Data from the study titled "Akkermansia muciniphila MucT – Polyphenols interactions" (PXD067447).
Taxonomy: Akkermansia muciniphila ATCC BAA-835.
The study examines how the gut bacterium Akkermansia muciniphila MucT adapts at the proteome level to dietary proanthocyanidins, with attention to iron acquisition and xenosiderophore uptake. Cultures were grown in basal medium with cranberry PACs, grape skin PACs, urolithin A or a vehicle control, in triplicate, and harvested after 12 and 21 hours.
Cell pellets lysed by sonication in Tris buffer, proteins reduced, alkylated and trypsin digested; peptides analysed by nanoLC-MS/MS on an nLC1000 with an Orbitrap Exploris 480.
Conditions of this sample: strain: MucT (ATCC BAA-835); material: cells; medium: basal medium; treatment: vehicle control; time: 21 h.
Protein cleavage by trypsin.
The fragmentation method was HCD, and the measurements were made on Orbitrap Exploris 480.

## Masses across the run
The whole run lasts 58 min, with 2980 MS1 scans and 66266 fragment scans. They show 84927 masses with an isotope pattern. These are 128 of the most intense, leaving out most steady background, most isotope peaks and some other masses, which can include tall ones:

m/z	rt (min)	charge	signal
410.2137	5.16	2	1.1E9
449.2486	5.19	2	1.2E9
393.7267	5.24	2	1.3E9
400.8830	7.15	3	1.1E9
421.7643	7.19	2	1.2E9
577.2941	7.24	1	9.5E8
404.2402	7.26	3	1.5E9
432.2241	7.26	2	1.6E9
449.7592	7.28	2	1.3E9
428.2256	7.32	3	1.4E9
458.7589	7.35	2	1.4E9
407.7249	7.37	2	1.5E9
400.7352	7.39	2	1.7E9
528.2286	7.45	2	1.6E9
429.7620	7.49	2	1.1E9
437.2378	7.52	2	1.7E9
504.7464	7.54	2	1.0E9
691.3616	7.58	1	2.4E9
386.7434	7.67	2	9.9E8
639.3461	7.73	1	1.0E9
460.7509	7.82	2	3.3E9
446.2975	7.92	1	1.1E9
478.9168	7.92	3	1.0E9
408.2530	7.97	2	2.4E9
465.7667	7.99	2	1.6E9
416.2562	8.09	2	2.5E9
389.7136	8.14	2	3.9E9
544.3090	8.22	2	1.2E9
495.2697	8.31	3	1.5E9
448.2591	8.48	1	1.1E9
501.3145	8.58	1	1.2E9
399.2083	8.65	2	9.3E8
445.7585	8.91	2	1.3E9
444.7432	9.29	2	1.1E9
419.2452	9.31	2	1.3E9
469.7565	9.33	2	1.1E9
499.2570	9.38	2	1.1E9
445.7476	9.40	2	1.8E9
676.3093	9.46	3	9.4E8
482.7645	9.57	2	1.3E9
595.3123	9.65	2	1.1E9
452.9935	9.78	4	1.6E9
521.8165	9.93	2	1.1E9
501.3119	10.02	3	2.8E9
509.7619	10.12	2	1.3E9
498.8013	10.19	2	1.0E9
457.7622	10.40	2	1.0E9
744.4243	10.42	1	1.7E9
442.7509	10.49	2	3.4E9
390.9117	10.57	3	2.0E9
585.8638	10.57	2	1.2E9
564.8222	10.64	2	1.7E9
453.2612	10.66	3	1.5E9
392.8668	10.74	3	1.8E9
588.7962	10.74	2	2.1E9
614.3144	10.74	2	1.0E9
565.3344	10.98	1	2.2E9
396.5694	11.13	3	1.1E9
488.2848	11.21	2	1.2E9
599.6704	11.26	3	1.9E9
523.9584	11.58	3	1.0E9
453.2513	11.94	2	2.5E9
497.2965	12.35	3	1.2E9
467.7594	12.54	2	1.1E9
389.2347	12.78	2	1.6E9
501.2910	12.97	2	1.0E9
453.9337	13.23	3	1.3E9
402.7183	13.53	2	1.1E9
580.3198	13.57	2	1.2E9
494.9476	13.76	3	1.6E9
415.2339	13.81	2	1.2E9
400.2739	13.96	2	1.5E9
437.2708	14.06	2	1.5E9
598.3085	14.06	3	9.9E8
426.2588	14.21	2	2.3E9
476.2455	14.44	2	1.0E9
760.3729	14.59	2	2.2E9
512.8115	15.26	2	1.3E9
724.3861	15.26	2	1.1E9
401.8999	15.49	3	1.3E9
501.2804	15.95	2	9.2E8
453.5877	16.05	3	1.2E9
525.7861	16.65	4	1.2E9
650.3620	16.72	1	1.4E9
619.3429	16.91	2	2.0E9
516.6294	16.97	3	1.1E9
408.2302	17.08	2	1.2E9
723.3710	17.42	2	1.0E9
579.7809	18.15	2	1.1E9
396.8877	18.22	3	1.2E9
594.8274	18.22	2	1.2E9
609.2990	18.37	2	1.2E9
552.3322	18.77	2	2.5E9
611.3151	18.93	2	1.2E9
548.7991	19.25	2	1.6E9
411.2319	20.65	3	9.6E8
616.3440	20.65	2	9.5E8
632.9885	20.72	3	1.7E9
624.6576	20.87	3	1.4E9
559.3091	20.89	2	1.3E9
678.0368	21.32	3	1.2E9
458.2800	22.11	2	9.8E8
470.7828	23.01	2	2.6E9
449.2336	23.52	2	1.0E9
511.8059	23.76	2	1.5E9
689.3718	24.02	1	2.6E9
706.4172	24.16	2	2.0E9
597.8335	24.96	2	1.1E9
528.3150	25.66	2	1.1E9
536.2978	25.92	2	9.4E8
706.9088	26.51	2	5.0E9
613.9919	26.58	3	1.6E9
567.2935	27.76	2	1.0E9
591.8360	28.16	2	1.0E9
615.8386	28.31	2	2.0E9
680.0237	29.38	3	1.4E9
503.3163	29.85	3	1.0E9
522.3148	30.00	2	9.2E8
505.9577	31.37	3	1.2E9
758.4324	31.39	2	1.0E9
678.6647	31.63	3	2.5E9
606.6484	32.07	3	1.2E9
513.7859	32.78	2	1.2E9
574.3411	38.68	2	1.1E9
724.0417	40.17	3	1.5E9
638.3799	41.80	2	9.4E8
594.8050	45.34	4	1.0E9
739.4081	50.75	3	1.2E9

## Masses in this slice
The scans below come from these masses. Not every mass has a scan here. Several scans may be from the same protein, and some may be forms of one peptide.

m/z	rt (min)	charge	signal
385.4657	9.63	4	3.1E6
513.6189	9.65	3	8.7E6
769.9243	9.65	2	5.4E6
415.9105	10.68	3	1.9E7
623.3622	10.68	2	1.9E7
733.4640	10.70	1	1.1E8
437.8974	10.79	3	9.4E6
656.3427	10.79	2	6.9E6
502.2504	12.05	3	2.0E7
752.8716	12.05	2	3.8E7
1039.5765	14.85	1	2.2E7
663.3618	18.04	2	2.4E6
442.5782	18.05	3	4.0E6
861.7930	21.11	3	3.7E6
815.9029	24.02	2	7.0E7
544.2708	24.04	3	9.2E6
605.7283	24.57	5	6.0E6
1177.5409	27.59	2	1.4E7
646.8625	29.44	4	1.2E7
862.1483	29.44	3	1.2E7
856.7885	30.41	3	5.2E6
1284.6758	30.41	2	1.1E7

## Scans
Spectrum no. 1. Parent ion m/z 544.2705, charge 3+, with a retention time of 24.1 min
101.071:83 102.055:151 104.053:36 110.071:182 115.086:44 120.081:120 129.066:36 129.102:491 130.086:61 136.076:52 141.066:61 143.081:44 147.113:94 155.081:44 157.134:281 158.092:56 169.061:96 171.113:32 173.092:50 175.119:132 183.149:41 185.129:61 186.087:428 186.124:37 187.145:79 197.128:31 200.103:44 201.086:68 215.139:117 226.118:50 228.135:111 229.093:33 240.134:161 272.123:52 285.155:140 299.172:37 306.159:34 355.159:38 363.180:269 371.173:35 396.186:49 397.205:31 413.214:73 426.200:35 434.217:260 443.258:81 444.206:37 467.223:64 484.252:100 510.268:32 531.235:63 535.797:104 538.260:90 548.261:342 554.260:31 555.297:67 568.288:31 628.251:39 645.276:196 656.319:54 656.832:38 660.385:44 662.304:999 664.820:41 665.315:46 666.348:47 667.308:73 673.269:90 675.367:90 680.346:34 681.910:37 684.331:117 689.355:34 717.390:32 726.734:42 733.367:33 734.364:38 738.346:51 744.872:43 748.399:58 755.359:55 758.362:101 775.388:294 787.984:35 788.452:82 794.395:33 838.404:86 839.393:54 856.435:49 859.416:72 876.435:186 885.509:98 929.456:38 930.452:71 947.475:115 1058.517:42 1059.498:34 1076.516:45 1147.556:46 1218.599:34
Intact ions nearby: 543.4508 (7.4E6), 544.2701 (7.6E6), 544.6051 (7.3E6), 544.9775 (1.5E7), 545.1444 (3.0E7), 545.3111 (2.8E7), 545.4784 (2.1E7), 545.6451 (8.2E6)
Interpretation: ANVQAAEATLNNAGMR
Estimated confidence: 99%
Protein: Secretion protein HlyD family protein (Amuc_1382, B2UKT3)
Ion assignments: y6 662.304, b2 186.087, y5 548.261, y7 775.388, y3 363.180, y4 434.217, y6-NH3 645.276, y8 876.435, E immonium 102.055, b3 285.155, y1 175.119, internal TL 215.139, b7 684.331, y9 947.475, internal VQ 228.135, y7-NH3 758.362, b5 484.252, b2-NH3 169.061, b9-H2O 838.404, Q immonium 101.071, internal TL-CO 187.145, b7-NH3 667.308, b4 413.214, y8-NH3 859.416, y9-NH3 930.452, internal AE 201.086, b5-NH3 467.223, y5-NH3 531.235, a2 158.092, b9-NH3 839.393, internal AAE 272.123, b8-NH3 738.346, internal AT 173.092, b4-NH3 396.186, y11 1147.556, y13-NH3^2 665.315, y10 1076.516, internal QA 200.103, internal AA-CO 115.086, internal AT-H2O 155.081, internal AA 143.081, y13-H2O^2 664.820, y9-H2O 929.456, internal VQA 299.172, internal AG 129.066, M immonium 104.053, y10-NH3 1059.498, y2 306.159, y12 1218.599, internal NN 229.093, internal TL-H2O 197.128

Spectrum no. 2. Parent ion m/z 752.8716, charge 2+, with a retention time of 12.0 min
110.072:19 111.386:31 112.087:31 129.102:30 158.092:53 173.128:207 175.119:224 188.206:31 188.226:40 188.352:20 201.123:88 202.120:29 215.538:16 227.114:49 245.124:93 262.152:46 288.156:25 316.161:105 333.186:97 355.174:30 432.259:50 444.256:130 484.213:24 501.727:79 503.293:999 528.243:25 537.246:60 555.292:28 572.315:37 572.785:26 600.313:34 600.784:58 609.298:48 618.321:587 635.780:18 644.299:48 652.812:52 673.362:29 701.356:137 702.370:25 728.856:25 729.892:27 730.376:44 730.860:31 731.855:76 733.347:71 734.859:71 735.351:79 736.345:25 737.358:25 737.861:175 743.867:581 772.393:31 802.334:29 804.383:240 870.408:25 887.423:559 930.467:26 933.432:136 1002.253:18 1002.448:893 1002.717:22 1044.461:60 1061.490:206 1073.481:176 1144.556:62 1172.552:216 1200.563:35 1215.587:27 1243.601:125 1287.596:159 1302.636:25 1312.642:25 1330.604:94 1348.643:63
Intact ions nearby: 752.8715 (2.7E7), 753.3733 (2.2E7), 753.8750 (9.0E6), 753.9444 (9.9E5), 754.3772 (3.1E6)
Interpretation: SISRQEADDAVASR
Estimated confidence: 99%
Protein: Secretion protein HlyD family protein (Amuc_1382, B2UKT3)
Ion assignments: y5 503.293, b9 1002.448, y6 618.321, prec-H2O^2 743.867, b8 887.423, y8 804.383, y1 175.119, b11 1172.552, a2 173.128, y10 1061.490, b10 1073.481, y12-NH3 1287.596, b6 701.356, y9 933.432, b4 444.256, b12 1243.601, y3-NH3 316.161, y3 333.186, y2-NH3 245.124, b2 201.123, b9^2 501.727, y7 733.347, a11 1144.556, y10-NH3 1044.461, b10^2 537.246, y11-NH3^2 600.784, y1-NH3 158.092, y12^2 652.812, y4 432.259, y11^2 609.298, y12-NH3^2 644.299, y2 262.152, b5 572.315, y11-NH3 1200.563, y6-H2O 600.313, R-NH3 immonium 112.087, b7 772.393, a6 673.362, b5-NH3 555.292, a12 1215.587, b10-H2O^2 528.243, b3 288.156

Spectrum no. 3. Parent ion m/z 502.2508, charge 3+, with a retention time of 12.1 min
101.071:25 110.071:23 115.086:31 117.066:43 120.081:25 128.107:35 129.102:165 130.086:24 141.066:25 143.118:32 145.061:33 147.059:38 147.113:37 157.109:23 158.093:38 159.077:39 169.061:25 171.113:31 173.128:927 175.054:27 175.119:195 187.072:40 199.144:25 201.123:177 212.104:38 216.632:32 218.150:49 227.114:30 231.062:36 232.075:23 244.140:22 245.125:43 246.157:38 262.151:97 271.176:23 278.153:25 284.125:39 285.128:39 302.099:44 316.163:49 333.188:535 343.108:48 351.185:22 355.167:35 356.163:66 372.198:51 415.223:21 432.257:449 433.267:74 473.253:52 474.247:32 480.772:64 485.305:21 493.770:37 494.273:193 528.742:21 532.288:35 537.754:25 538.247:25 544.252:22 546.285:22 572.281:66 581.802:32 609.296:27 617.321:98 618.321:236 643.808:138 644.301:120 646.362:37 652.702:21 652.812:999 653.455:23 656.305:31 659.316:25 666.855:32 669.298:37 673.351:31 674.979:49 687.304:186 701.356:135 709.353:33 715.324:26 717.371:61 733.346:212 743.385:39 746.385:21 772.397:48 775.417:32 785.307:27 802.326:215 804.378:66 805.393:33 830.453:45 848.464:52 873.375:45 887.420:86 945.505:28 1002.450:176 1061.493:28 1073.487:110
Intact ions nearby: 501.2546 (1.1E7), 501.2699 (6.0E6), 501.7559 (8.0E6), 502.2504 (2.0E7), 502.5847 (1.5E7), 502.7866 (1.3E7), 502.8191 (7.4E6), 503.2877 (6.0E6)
The same neutral mass as scan 2, at another charge and at about the same time. Shared peaks include scan 2's y3, y4, y6, y7, y8, y10, y11^2 and y12^2.
Interpretation: SISRQEADDAVASR
Estimated confidence: 99%
Protein: Secretion protein HlyD family protein (Amuc_1382, B2UKT3)
Ion assignments: y12^2 652.812, a2 173.128, y3 333.188, y4 432.257, y6 618.321, y7 733.346, y1 175.119, b2 201.123, b9 1002.450, y12-H2O^2 643.808, b6 701.356, y12-NH3^2 644.301, b10 1073.487, y2 262.151, b8 887.420, y8 804.378, internal SRQ 372.198, y3-NH3 316.163, b7 772.397, internal ADD 302.099, y2-NH3 245.125, internal AD 187.072, internal AS 159.077, y1-NH3 158.093, internal DD 231.062, y13^2 709.353, internal AV-CO 143.118, y4^2 216.632, internal AV 171.113, y10 1061.493, y11^2 609.296, Q immonium 101.071, internal AS-H2O 141.066, y1-H2O 157.109, y2-H2O 244.140, b6^2 351.185

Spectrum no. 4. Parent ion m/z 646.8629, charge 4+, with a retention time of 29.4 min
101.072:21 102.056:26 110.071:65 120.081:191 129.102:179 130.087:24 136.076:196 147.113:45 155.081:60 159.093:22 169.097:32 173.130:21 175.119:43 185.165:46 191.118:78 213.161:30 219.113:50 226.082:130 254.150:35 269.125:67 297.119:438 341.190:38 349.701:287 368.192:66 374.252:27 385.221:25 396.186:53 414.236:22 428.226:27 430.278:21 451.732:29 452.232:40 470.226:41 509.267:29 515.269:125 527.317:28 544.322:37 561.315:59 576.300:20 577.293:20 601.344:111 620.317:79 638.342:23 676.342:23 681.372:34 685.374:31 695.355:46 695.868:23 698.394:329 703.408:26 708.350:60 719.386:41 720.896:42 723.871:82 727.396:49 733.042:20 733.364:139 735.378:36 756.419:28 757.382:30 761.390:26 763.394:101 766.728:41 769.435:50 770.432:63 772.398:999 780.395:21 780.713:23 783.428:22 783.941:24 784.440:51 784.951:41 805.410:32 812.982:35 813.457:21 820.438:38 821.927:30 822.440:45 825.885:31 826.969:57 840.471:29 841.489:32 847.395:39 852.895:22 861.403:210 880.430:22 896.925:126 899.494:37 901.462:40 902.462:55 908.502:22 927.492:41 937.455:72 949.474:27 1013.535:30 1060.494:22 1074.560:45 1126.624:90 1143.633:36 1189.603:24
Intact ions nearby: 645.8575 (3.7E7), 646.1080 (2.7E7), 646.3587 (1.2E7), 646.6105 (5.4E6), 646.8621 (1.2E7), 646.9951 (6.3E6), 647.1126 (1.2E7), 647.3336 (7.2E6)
Interpretation: ASLTIREQNLKDAVLYAPGNGVVR
Estimated confidence: 99%
Protein: Secretion protein HlyD family protein (Amuc_1382, B2UKT3)
Ion assignments: y7 698.394, y7^2 349.701, Y immonium 136.076, y6 601.344, b10 1126.624, internal PGN 269.125, b14^2 770.432, b15^2 826.969, y8 769.435, y1 175.119, b13^2 720.896, y7-NH3^2 341.190, y5 544.322, b8 899.494, b3-H2O 254.150, y7-NH3 681.372, b12^2 685.374, b9 1013.535, E immonium 102.056, y8^2 385.221, b16^2 908.502, internal KDAV 414.236, y4 430.278, Q immonium 101.072
Probably co-isolated: FAAERNQGEGFGDWSIR, 3+, precursor 647.30. Ions: b2 219.113, y4 561.315, y5 676.342, y6 733.364, y7 880.430, y8 937.455

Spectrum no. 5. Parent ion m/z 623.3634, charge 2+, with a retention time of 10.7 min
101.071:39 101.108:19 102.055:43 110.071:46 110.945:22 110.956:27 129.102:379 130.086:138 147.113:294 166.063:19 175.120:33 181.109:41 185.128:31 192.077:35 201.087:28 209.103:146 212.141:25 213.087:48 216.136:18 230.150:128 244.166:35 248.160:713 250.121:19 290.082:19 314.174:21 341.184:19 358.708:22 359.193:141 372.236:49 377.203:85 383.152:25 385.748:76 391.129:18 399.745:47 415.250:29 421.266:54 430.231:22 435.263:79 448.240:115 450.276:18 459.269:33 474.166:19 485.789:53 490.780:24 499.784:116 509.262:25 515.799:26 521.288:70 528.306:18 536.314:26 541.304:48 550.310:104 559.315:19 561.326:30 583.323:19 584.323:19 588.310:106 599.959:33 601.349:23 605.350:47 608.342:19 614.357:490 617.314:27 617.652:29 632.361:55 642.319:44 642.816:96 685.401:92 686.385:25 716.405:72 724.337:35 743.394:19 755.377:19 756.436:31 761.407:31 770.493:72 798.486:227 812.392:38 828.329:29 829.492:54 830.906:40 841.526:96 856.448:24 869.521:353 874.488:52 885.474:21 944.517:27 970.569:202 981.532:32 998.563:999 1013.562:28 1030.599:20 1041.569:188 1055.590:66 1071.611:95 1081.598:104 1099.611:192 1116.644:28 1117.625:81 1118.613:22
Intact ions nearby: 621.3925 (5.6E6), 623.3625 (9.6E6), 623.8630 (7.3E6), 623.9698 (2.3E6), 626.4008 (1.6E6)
Interpretation: SKRLEALAETK
Estimated confidence: 99%
Protein: Secretion protein HlyD family protein (Amuc_1382, B2UKT3)
Ion assignments: b9 998.563, y2 248.160, b5 614.357, y1-H2O 129.102, b8 869.521, y1 147.113, b7 798.486, a9 970.569, b10 1099.611, y3-H2O 359.193, y1-NH3 130.086, y2-H2O 230.150, b9^2 499.784, y4 448.240, b10-H2O 1081.598, b10^2 550.310, a8 841.526, a10 1071.611, b6 685.401, y3 377.203, b8^2 435.263, a7 770.493, y6 632.361, y8 874.488, b3 372.236, b10-H2O^2 541.304, b7^2 399.745, E immonium 102.055, b9-NH3 981.532, internal AL 185.128, y7 761.407, y5 561.326, internal EA 201.087, y9-NH3 1013.562, y9^2 515.799, b9-H2O^2 490.780, y4-H2O 430.231, internal LEA 314.174, y9 1030.599, y7-H2O 743.394, K immonium 101.108, b2 216.136

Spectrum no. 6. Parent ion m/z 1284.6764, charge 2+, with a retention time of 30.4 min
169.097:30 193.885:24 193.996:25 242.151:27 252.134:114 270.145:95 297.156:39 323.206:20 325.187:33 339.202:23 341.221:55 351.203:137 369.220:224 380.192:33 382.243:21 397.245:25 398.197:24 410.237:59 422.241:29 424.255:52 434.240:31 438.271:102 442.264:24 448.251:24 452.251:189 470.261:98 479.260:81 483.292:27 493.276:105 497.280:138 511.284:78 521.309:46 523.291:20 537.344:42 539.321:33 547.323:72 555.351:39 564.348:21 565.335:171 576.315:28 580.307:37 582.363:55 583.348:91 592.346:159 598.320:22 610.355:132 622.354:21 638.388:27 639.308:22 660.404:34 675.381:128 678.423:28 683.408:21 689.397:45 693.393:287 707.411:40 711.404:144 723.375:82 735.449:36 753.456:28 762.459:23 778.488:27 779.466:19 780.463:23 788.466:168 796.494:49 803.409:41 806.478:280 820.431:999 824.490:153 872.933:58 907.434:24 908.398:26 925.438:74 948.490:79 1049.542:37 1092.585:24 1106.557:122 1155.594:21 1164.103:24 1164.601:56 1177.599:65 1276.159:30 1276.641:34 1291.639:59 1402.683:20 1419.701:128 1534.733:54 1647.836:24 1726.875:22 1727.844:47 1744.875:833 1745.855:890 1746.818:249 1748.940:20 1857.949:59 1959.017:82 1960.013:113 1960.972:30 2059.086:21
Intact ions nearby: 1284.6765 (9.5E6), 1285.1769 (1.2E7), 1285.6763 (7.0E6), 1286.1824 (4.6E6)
Interpretation: LGAPATVTIPLDQNAGTQPPEQPRP
Estimated confidence: 99%
Protein: Secretion protein HlyD family protein (Amuc_1382, B2UKT3)
Ion assignments: y7 820.431, y16 1744.875, b8-H2O 693.393, b9-H2O 806.478, y3 369.220, b7-H2O 592.346, b9 824.490, b8 711.404, y4 497.280, b7 610.355, y13 1419.701, y10 1106.557, internal PAT-H2O 252.134, y18 13C 1960.013, b6-H2O 493.276, internal PATVT 470.261, internal PAT 270.145, internal PATVTI 583.348, y18 1959.017, y6 723.375, y8 948.490, b6 511.284, y11 1177.599, b5 410.237, y17 1857.949, y12 1291.639, y16^2 872.933, y22^2 13C 1164.601, a7 582.363, y14 1534.733, a9 796.494, y16-NH3 1727.844, y7-NH3 803.409, internal GAPA 297.156, y9 1049.542, prec-NH3^2 1276.159, internal AP 169.097, b3 242.151, a6 483.292, y22^2 1164.103, y15 1647.836, b4 339.202, internal PLDQNA 639.308, y16-H2O 1726.875, a5 382.243, a8 683.408, y22-NH3^2 1155.594, y13-NH3 1402.683, b18 1748.940

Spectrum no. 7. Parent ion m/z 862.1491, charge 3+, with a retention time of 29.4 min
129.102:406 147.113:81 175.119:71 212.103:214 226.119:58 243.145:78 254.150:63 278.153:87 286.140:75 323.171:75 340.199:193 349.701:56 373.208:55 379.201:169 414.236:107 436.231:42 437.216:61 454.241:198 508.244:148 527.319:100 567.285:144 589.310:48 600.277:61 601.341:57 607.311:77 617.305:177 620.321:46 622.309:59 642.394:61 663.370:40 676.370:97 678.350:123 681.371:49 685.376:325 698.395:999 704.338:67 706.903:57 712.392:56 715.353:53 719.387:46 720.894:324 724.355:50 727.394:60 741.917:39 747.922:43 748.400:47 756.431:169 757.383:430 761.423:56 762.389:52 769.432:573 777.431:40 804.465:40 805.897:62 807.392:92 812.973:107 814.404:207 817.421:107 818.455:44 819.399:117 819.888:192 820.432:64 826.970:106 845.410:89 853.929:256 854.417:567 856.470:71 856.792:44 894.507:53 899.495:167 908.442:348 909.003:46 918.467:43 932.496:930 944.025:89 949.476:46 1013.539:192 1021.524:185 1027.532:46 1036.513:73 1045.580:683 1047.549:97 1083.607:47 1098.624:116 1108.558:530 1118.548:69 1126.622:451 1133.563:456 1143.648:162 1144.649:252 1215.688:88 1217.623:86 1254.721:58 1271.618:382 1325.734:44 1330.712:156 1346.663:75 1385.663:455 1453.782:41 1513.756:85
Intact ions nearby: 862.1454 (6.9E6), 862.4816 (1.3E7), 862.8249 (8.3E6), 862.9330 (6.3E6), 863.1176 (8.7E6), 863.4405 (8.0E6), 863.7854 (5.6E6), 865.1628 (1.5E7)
The same neutral mass as scan 4, in a different charge state and at about the same time. Recurring here: scan 4's b12^2, b13^2, b15^2, y1, y6, y7, y7^2 and y8.
Interpretation: ASLTIREQNLKDAVLYAPGNGVVR
Estimated confidence: 99%
Protein: Secretion protein HlyD family protein (Amuc_1382, B2UKT3)
Ion assignments: y7 698.395, y9 932.496, y10 1045.580, y8 769.432, b10 1126.622, b12^2 685.376, b13^2 720.894, y11 1144.649, b9 1013.539, b8 899.495, y13 1330.712, a10 1098.624, internal KDAV 414.236, b15^2 826.970, b12-H2O^2 676.370, b17^2 944.025, y12 1215.688, internal DAV 286.140, y1 175.119, prec-NH3^3 856.470, b3-H2O 254.150, b6 642.394, internal APG 226.119, b11 1254.721, y6 601.341, y7^2 349.701, b14-H2O^2 761.423, b4 373.208, y7-NH3 681.371, b15-NH3^2 818.455

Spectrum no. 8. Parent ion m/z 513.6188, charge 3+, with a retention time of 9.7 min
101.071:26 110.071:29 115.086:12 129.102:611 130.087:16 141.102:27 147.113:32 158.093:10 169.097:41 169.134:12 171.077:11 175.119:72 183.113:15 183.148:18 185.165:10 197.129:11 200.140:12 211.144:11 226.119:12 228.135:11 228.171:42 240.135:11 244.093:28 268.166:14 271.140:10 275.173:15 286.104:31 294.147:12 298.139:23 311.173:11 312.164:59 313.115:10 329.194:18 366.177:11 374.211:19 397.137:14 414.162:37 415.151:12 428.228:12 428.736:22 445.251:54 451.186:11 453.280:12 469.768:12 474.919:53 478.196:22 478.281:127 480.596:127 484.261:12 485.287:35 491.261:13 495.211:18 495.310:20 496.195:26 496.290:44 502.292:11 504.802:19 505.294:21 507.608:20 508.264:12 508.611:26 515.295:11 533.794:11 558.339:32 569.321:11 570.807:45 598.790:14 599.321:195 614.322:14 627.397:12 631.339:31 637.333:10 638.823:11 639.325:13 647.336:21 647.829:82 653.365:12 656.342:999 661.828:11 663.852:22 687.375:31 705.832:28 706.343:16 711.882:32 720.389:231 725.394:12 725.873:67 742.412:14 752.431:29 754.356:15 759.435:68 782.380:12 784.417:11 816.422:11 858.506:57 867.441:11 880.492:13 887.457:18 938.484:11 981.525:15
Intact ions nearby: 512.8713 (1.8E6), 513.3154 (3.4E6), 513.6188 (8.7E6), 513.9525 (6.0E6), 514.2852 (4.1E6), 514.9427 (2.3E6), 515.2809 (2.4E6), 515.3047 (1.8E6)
Interpretation: VKNGPRAEEIAQAR
Estimated confidence: 99%
Protein: Secretion protein HlyD family protein (Amuc_1382, B2UKT3)
Ion assignments: y12^2 656.342, y13^2 720.389, y11^2 599.321, y13^3 480.596, b5-H2O 478.281, y12-NH3^2 647.829, y1 175.119, y4 445.251, y10^2 570.807, b5 496.290, b2 228.171, y13-NH3^2 711.882, y5 558.339, y6 687.375, Q immonium 101.071, y12-H2O^2 647.336, prec-H2O^3 507.608, y3 374.211, y8 887.457, b9 981.525, b9^2 491.261, y4-NH3 428.228, y7 816.422, b5-NH3^2 240.135, b2-NH3 211.144, y1-NH3 158.093, internal AQA 271.140

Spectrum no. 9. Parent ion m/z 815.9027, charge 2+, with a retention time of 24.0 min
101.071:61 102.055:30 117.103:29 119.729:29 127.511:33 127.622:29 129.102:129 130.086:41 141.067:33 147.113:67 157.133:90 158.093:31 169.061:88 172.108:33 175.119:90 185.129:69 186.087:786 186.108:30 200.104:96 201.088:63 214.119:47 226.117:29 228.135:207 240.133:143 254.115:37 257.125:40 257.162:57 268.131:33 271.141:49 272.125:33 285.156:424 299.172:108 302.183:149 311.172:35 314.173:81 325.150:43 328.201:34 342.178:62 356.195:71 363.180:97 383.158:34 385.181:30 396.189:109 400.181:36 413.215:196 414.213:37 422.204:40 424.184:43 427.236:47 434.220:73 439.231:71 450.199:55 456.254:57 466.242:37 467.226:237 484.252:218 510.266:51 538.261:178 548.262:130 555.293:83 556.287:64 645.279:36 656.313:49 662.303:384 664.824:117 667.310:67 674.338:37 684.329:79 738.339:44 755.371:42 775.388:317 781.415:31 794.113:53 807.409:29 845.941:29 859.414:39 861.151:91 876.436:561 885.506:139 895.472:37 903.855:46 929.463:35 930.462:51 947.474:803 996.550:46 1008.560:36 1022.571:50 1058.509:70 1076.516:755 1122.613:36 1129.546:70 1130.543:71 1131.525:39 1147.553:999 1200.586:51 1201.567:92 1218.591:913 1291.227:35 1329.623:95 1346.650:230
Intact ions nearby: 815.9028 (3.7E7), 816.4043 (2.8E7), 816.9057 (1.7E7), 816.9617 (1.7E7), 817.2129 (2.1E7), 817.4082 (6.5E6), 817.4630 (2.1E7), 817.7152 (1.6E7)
Same neutral mass as scan 1, at another charge and at about the same time. The peaks in common include that scan's y5, y6, y7, y8, y9, y10, y11 and y12.
Interpretation: ANVQAAEATLNNAGMR
Estimated confidence: 99%
Protein: Secretion protein HlyD family protein (Amuc_1382, B2UKT3)
Ion assignments: y11 1147.553, y12 1218.591, y9 947.474, b2 186.087, y10 1076.516, y8 876.436, b3 285.156, y6 662.303, y7 775.388, b5-NH3 467.226, y13 1346.650, b5 484.252, internal VQ 228.135, b4 413.215, b6-NH3 538.261, y5 548.262, y13-H2O^2 664.824, b4-NH3 396.189, internal VQA 299.172, y3 363.180, internal QA 200.104, y13-NH3 1329.623, y12-NH3 1201.567, y1 175.119, b2-NH3 169.061, b6 555.293, b7 684.329, y4 434.220, y11-H2O 13C 1130.543, y10-H2O 1058.509, y11-H2O 1129.546, b7-NH3 667.310, internal AE 201.088, internal NVQ 342.178, Q immonium 101.071, a5 456.254, a3 257.162, y12-H2O 1200.586, internal QAA 271.141, internal NV 214.119, b8-NH3 738.339, b8 755.371, y8-NH3 859.414, b5-H2O 466.242, internal AAE-H2O 254.115, y6-NH3 645.279, internal QAAE 400.181, y9-H2O 929.463, internal QA-CO 172.108, b3-NH3 268.131, internal AAE 272.125, a2 158.093, E immonium 102.055

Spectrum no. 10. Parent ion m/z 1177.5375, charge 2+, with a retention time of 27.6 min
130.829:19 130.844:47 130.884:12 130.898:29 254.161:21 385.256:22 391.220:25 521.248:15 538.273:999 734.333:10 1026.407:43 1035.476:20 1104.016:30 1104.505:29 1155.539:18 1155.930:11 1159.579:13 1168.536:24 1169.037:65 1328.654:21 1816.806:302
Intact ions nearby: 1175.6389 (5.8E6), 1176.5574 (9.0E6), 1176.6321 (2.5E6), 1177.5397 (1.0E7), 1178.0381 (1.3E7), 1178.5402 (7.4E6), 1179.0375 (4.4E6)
Interpretation: not identified

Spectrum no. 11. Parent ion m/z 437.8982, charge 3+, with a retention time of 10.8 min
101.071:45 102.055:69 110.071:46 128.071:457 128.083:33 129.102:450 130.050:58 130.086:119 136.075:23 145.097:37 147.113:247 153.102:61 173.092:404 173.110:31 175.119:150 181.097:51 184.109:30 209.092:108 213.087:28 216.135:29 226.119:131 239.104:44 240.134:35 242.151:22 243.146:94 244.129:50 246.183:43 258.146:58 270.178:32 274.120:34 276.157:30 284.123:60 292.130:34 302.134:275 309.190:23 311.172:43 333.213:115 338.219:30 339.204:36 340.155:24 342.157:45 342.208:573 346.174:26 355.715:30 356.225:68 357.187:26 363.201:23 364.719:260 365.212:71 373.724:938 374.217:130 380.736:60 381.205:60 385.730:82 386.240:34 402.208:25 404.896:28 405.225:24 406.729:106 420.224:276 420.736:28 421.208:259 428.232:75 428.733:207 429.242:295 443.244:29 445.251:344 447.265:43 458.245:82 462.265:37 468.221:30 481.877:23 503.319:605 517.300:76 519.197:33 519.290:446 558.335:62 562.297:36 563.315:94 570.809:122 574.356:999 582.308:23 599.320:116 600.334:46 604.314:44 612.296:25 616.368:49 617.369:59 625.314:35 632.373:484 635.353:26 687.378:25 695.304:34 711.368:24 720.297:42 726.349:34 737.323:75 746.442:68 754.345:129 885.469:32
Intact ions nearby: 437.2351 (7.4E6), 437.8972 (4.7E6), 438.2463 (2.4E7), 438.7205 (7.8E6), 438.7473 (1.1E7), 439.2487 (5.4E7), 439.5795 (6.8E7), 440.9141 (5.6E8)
Compared with scan 8, this peptide measures about 227.16 Da lighter. Shared peaks include that scan's y1, y3, y4, y5, y6, y10^2 and y11^2.
Interpretation: NGPRAEEIAQAR
Estimated confidence: 90%
Protein: Secretion protein HlyD family protein (Amuc_1382, B2UKT3)
Ion assignments: y4 445.251, y1 175.119, y3 374.217, b7 754.345, y10^2 570.809, y11^2 599.320, b7-NH3 737.323, E immonium 102.055, y5 558.335, Q immonium 101.071, y10-NH3^2 562.297, a7 726.349, y3-NH3 357.187, y6 687.378

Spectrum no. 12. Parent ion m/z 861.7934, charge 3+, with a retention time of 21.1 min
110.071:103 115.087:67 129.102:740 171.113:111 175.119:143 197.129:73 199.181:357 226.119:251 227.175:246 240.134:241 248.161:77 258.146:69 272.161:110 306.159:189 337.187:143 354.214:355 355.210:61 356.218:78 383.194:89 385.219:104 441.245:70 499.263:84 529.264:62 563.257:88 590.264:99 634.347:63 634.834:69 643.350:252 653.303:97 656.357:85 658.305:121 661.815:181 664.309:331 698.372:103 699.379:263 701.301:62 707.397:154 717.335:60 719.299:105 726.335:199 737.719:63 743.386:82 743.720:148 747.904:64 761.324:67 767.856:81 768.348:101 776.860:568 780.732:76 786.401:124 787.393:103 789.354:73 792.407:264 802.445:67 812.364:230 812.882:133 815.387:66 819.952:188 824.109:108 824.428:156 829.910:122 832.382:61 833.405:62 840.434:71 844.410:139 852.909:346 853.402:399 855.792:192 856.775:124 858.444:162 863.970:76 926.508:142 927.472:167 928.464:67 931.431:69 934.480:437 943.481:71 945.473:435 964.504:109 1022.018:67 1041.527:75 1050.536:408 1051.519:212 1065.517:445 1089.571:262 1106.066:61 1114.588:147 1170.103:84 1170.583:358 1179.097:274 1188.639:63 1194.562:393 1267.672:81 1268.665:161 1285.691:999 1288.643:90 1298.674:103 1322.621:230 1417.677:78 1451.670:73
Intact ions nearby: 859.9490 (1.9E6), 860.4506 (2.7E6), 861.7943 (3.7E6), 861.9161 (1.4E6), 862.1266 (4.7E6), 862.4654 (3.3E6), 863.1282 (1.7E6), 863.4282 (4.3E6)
Interpretation: ILEKGDMASPQKPVYNISLNHTK
Estimated confidence: 75%
Runners-up: ILEKGDMASPQKPVYNLSLNHTK, probability 20%
The sequence fits with Ile and with Leu.
Protein: Secretion protein HlyD family protein (Amuc_1382, B2UKT3)
Ion assignments under the best match: y11 1285.691, y1-H2O 129.102, b17-NH3^2 934.480, b9 945.473, y19^2 1050.536, b11 1170.583, a2 199.181, internal PQK 354.214, y21^2 1179.097, y6 699.379, y9 1089.571, y11^2 643.350, internal PQ 226.119, b2 227.175, internal EK-H2O 240.134, prec-H2O^3 855.792, y14^2 819.952, b8 858.444, y11-NH3 1268.665, y12^2 707.397, y20^3 13C 743.720, y20^2 1114.588, y8 926.508, y21^3 786.401, y17^2 964.504, y3 385.219, b13^2 698.372, H immonium 110.071, b12 1298.674, b6 656.357, y4 499.263, y21-H2O^2 1170.103, y20^3 743.386, y11-H2O 1267.672, b3 356.218, y2 248.161, y19-H2O^2 1041.527, internal PV 197.129, b8-H2O 840.434, internal SPQK 441.245, internal EK 258.146, y11-NH3^2 634.834, y18^2 1022.018, b14^2 747.904, y11-H2O^2 634.347, y10 1188.639, y20-NH3^2 1106.066

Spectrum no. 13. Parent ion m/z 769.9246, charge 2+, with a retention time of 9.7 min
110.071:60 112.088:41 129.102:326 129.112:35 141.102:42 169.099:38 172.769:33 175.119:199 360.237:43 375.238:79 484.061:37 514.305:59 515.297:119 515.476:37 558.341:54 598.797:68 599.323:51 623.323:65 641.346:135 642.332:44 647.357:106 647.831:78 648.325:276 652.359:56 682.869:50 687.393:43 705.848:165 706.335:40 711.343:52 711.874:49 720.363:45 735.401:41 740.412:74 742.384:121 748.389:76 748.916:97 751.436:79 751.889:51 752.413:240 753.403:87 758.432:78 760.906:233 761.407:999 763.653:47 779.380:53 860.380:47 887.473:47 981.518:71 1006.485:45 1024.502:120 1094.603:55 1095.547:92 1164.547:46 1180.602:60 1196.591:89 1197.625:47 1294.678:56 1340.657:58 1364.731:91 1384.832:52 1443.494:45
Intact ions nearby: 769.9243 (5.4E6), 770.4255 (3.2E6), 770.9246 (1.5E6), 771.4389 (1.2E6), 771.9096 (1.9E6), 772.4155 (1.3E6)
Same neutral mass as scan 8, in a different charge state and at about the same time. The peaks in common include that scan's b9, y1, y5, y8 and y11^2.
Interpretation: VKNGPRAEEIAQAR
Estimated confidence: 90%
Protein: Secretion protein HlyD family protein (Amuc_1382, B2UKT3)
Ion assignments: prec-NH3^2 761.407, prec-H2O^2 760.906, y1 175.119, b12^2 647.357, b13 1364.731, y12-NH3^2 647.831, b9 981.518, y11-NH3 1180.602, y12-NH3 1294.678, b10 1094.603, y5 558.341, y11^2 599.323, b13^2 682.869, y13-NH3^2 711.874, y8 887.473, y11 1197.625, y6 687.393, R-NH3 immonium 112.088

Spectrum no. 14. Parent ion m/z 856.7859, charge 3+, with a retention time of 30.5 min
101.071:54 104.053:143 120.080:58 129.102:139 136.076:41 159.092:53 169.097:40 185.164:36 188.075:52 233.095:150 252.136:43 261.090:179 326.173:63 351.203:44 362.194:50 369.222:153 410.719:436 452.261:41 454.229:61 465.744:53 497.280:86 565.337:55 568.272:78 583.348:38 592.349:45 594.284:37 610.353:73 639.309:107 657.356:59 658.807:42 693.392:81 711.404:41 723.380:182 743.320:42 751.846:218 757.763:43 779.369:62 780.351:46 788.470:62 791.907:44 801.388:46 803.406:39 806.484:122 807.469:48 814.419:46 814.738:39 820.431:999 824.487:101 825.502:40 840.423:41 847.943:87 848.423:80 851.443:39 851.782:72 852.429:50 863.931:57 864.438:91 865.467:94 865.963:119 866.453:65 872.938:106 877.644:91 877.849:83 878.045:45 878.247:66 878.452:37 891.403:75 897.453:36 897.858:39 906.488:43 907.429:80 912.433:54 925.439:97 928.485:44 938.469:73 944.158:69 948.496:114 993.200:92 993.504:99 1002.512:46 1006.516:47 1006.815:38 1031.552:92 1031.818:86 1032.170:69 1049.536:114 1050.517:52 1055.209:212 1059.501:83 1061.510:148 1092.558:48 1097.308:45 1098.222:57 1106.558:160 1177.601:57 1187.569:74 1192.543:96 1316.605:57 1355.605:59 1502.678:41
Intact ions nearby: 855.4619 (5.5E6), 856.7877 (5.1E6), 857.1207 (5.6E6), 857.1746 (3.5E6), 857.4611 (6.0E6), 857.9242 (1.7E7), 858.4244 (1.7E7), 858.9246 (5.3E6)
Same neutral mass as scan 6, at another charge and at about the same time. Recurring here: that scan's y4, y6, y7, y8, y9, y10, y11 and y16^2.
Interpretation: LGAPATVTIPLDQNAGTQPPEQPRP
Estimated confidence: 90%
Protein: Secretion protein HlyD family protein (Amuc_1382, B2UKT3)
Ion assignments: y7 820.431, y7^2 410.719, y6 723.380, y10 1106.558, y3 369.222, b9-H2O 806.484, y8 948.496, y9 1049.536, internal PLDQNA 639.309, y16^2 872.938, b9 824.487, y16-H2O^2 13C 864.438, y4 497.280, b8-H2O 693.392, internal PLDQN 568.272, b7 610.353, internal PLD 326.173, internal PLDQ 454.229, y11 1177.601, y16-H2O^2 863.931, Q immonium 101.071, y8-H2O^2 465.744, y6^2 362.194, b7-H2O 592.349, b8 711.404, y7-NH3 803.406, internal PATVTI 583.348

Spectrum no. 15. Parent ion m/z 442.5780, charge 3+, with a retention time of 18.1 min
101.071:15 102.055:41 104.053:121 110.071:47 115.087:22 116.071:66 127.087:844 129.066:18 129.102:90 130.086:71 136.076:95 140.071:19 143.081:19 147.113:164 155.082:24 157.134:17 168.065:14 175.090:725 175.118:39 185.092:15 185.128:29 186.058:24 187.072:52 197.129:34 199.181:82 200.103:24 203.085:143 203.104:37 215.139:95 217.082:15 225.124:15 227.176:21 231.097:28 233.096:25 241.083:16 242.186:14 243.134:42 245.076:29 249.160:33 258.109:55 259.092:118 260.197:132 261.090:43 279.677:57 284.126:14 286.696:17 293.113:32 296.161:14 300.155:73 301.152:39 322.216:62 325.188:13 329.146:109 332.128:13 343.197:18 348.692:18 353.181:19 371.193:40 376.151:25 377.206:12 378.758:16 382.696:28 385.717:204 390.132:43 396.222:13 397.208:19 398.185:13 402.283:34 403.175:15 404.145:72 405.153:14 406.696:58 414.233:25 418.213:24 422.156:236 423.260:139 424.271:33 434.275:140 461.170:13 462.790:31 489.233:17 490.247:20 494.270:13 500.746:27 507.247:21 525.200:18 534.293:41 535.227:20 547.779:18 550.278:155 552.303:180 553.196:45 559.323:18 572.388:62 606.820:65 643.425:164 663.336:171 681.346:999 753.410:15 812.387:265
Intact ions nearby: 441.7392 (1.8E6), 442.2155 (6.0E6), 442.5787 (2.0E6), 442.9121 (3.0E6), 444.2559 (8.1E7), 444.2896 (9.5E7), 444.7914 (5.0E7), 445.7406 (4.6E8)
Interpretation: IIVDDPDNRLR
Estimated confidence: 90%
Protein: Secretion protein HlyD family protein (Amuc_1382, B2UKT3)
Ion assignments: y6^2 385.717, y9^2 550.278, b4-H2O 423.260, a2 199.181, y10^2 606.820, y4^2 279.677, y1 175.118, y8^2 500.746, b2 227.176, y6-NH3^2 377.206
Probably co-isolated: AMEEYIK, 2+, precursor 442.22. Ions: y1 147.113, b2 203.085, y2 260.197, b3 332.128, b4 461.170, y4 552.303, y5 681.346, y6 812.387

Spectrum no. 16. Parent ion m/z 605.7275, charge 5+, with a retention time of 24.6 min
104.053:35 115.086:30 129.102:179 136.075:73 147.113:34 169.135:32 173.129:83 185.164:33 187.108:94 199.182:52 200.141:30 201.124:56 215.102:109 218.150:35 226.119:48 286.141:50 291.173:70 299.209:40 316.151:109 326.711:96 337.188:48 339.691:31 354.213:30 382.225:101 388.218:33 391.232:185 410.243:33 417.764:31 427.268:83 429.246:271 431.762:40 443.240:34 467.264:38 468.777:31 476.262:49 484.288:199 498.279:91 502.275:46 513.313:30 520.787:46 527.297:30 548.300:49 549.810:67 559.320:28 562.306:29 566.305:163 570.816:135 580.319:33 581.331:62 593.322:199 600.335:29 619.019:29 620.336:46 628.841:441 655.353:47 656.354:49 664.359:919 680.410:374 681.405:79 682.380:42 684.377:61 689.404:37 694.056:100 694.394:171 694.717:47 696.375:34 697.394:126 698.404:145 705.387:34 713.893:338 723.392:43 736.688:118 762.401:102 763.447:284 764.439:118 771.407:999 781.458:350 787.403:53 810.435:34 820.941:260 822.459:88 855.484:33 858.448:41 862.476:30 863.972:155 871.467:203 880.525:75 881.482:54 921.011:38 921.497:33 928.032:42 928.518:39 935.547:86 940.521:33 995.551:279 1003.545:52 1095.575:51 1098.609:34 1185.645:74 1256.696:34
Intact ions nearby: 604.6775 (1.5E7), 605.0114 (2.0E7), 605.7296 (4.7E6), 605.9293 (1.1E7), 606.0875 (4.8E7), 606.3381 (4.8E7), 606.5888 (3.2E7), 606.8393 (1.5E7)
Interpretation: ILEKGDMASPQKPVYNISLNHTKWVR
Estimated confidence: 70%
Runners-up: ILEKGDMASPQKPVYNLSLNHTKWVR, probability 20%
The sequence fits with Ile and with Leu.
Protein: Secretion protein HlyD family protein (Amuc_1382, B2UKT3)
Ion assignments under the best match: y17^3 13C 694.394, y14^2 863.972, y9^2 570.816, y17^3 694.056, Y immonium 136.075, y11^2 684.377, b7 787.403, a2 199.182, b6 656.354, y15^2 928.032, b8 858.448, y5 689.404, M immonium 104.053, y3-NH3 443.240, y7 940.521, y8^2 527.297, y9-NH3^2 562.306, y15^3 619.019
Probably co-isolated: KAVQGPVTVDVAASYLQKHPNAK, 4+, precursor 606.09. Ions: y1 147.113, b2 200.141, y2 218.150, b3 299.209, b4 427.268, y4 429.246, b5 484.288, y5 566.305, b7 680.410, b8 781.458, y7 822.459, b9 880.525, y8 935.547, b10 995.551, y9 1098.609, y10 1185.645

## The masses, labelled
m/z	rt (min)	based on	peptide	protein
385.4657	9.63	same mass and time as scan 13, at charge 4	VKNGPRAEEIAQAR	Secretion protein HlyD family protein (B2UKT3)
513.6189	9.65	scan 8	VKNGPRAEEIAQAR	Secretion protein HlyD family protein (B2UKT3)
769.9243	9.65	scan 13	VKNGPRAEEIAQAR	Secretion protein HlyD family protein (B2UKT3)
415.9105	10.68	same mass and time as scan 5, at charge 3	SKRLEALAETK	Secretion protein HlyD family protein (B2UKT3)
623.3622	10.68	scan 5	SKRLEALAETK	Secretion protein HlyD family protein (B2UKT3)
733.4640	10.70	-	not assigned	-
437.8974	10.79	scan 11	NGPRAEEIAQAR	Secretion protein HlyD family protein (B2UKT3)
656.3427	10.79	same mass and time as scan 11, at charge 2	NGPRAEEIAQAR	Secretion protein HlyD family protein (B2UKT3)
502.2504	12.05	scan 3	SISRQEADDAVASR	Secretion protein HlyD family protein (B2UKT3)
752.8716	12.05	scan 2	SISRQEADDAVASR	Secretion protein HlyD family protein (B2UKT3)
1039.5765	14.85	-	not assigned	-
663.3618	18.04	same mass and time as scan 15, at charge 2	IIVDDPDNRLR	Secretion protein HlyD family protein (B2UKT3)
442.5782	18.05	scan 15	IIVDDPDNRLR	Secretion protein HlyD family protein (B2UKT3)
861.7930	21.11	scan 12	ILEKGDMASPQKPVYNISLNHTK (I or L uncertain)	Secretion protein HlyD family protein (B2UKT3)
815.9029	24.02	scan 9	ANVQAAEATLNNAGMR	Secretion protein HlyD family protein (B2UKT3)
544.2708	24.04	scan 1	ANVQAAEATLNNAGMR	Secretion protein HlyD family protein (B2UKT3)
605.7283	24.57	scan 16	ILEKGDMASPQKPVYNISLNHTKWVR (I or L uncertain)	Secretion protein HlyD family protein (B2UKT3)
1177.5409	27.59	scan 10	not assigned	-
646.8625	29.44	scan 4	ASLTIREQNLKDAVLYAPGNGVVR	Secretion protein HlyD family protein (B2UKT3)
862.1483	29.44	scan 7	ASLTIREQNLKDAVLYAPGNGVVR	Secretion protein HlyD family protein (B2UKT3)
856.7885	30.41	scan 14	LGAPATVTIPLDQNAGTQPPEQPRP	Secretion protein HlyD family protein (B2UKT3)
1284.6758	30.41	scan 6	LGAPATVTIPLDQNAGTQPPEQPRP	Secretion protein HlyD family protein (B2UKT3)

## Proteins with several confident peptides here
- Scans 1, 2, 3, 4, 5, 6, 7, 8, 9, 11, 12, 13, 14, 15 and 16: 10 peptides of Secretion protein HlyD family protein (Amuc_1382, B2UKT3). These scans cover residues 100-154, 192-215, 218-243 and 305-340 of its 340 residues.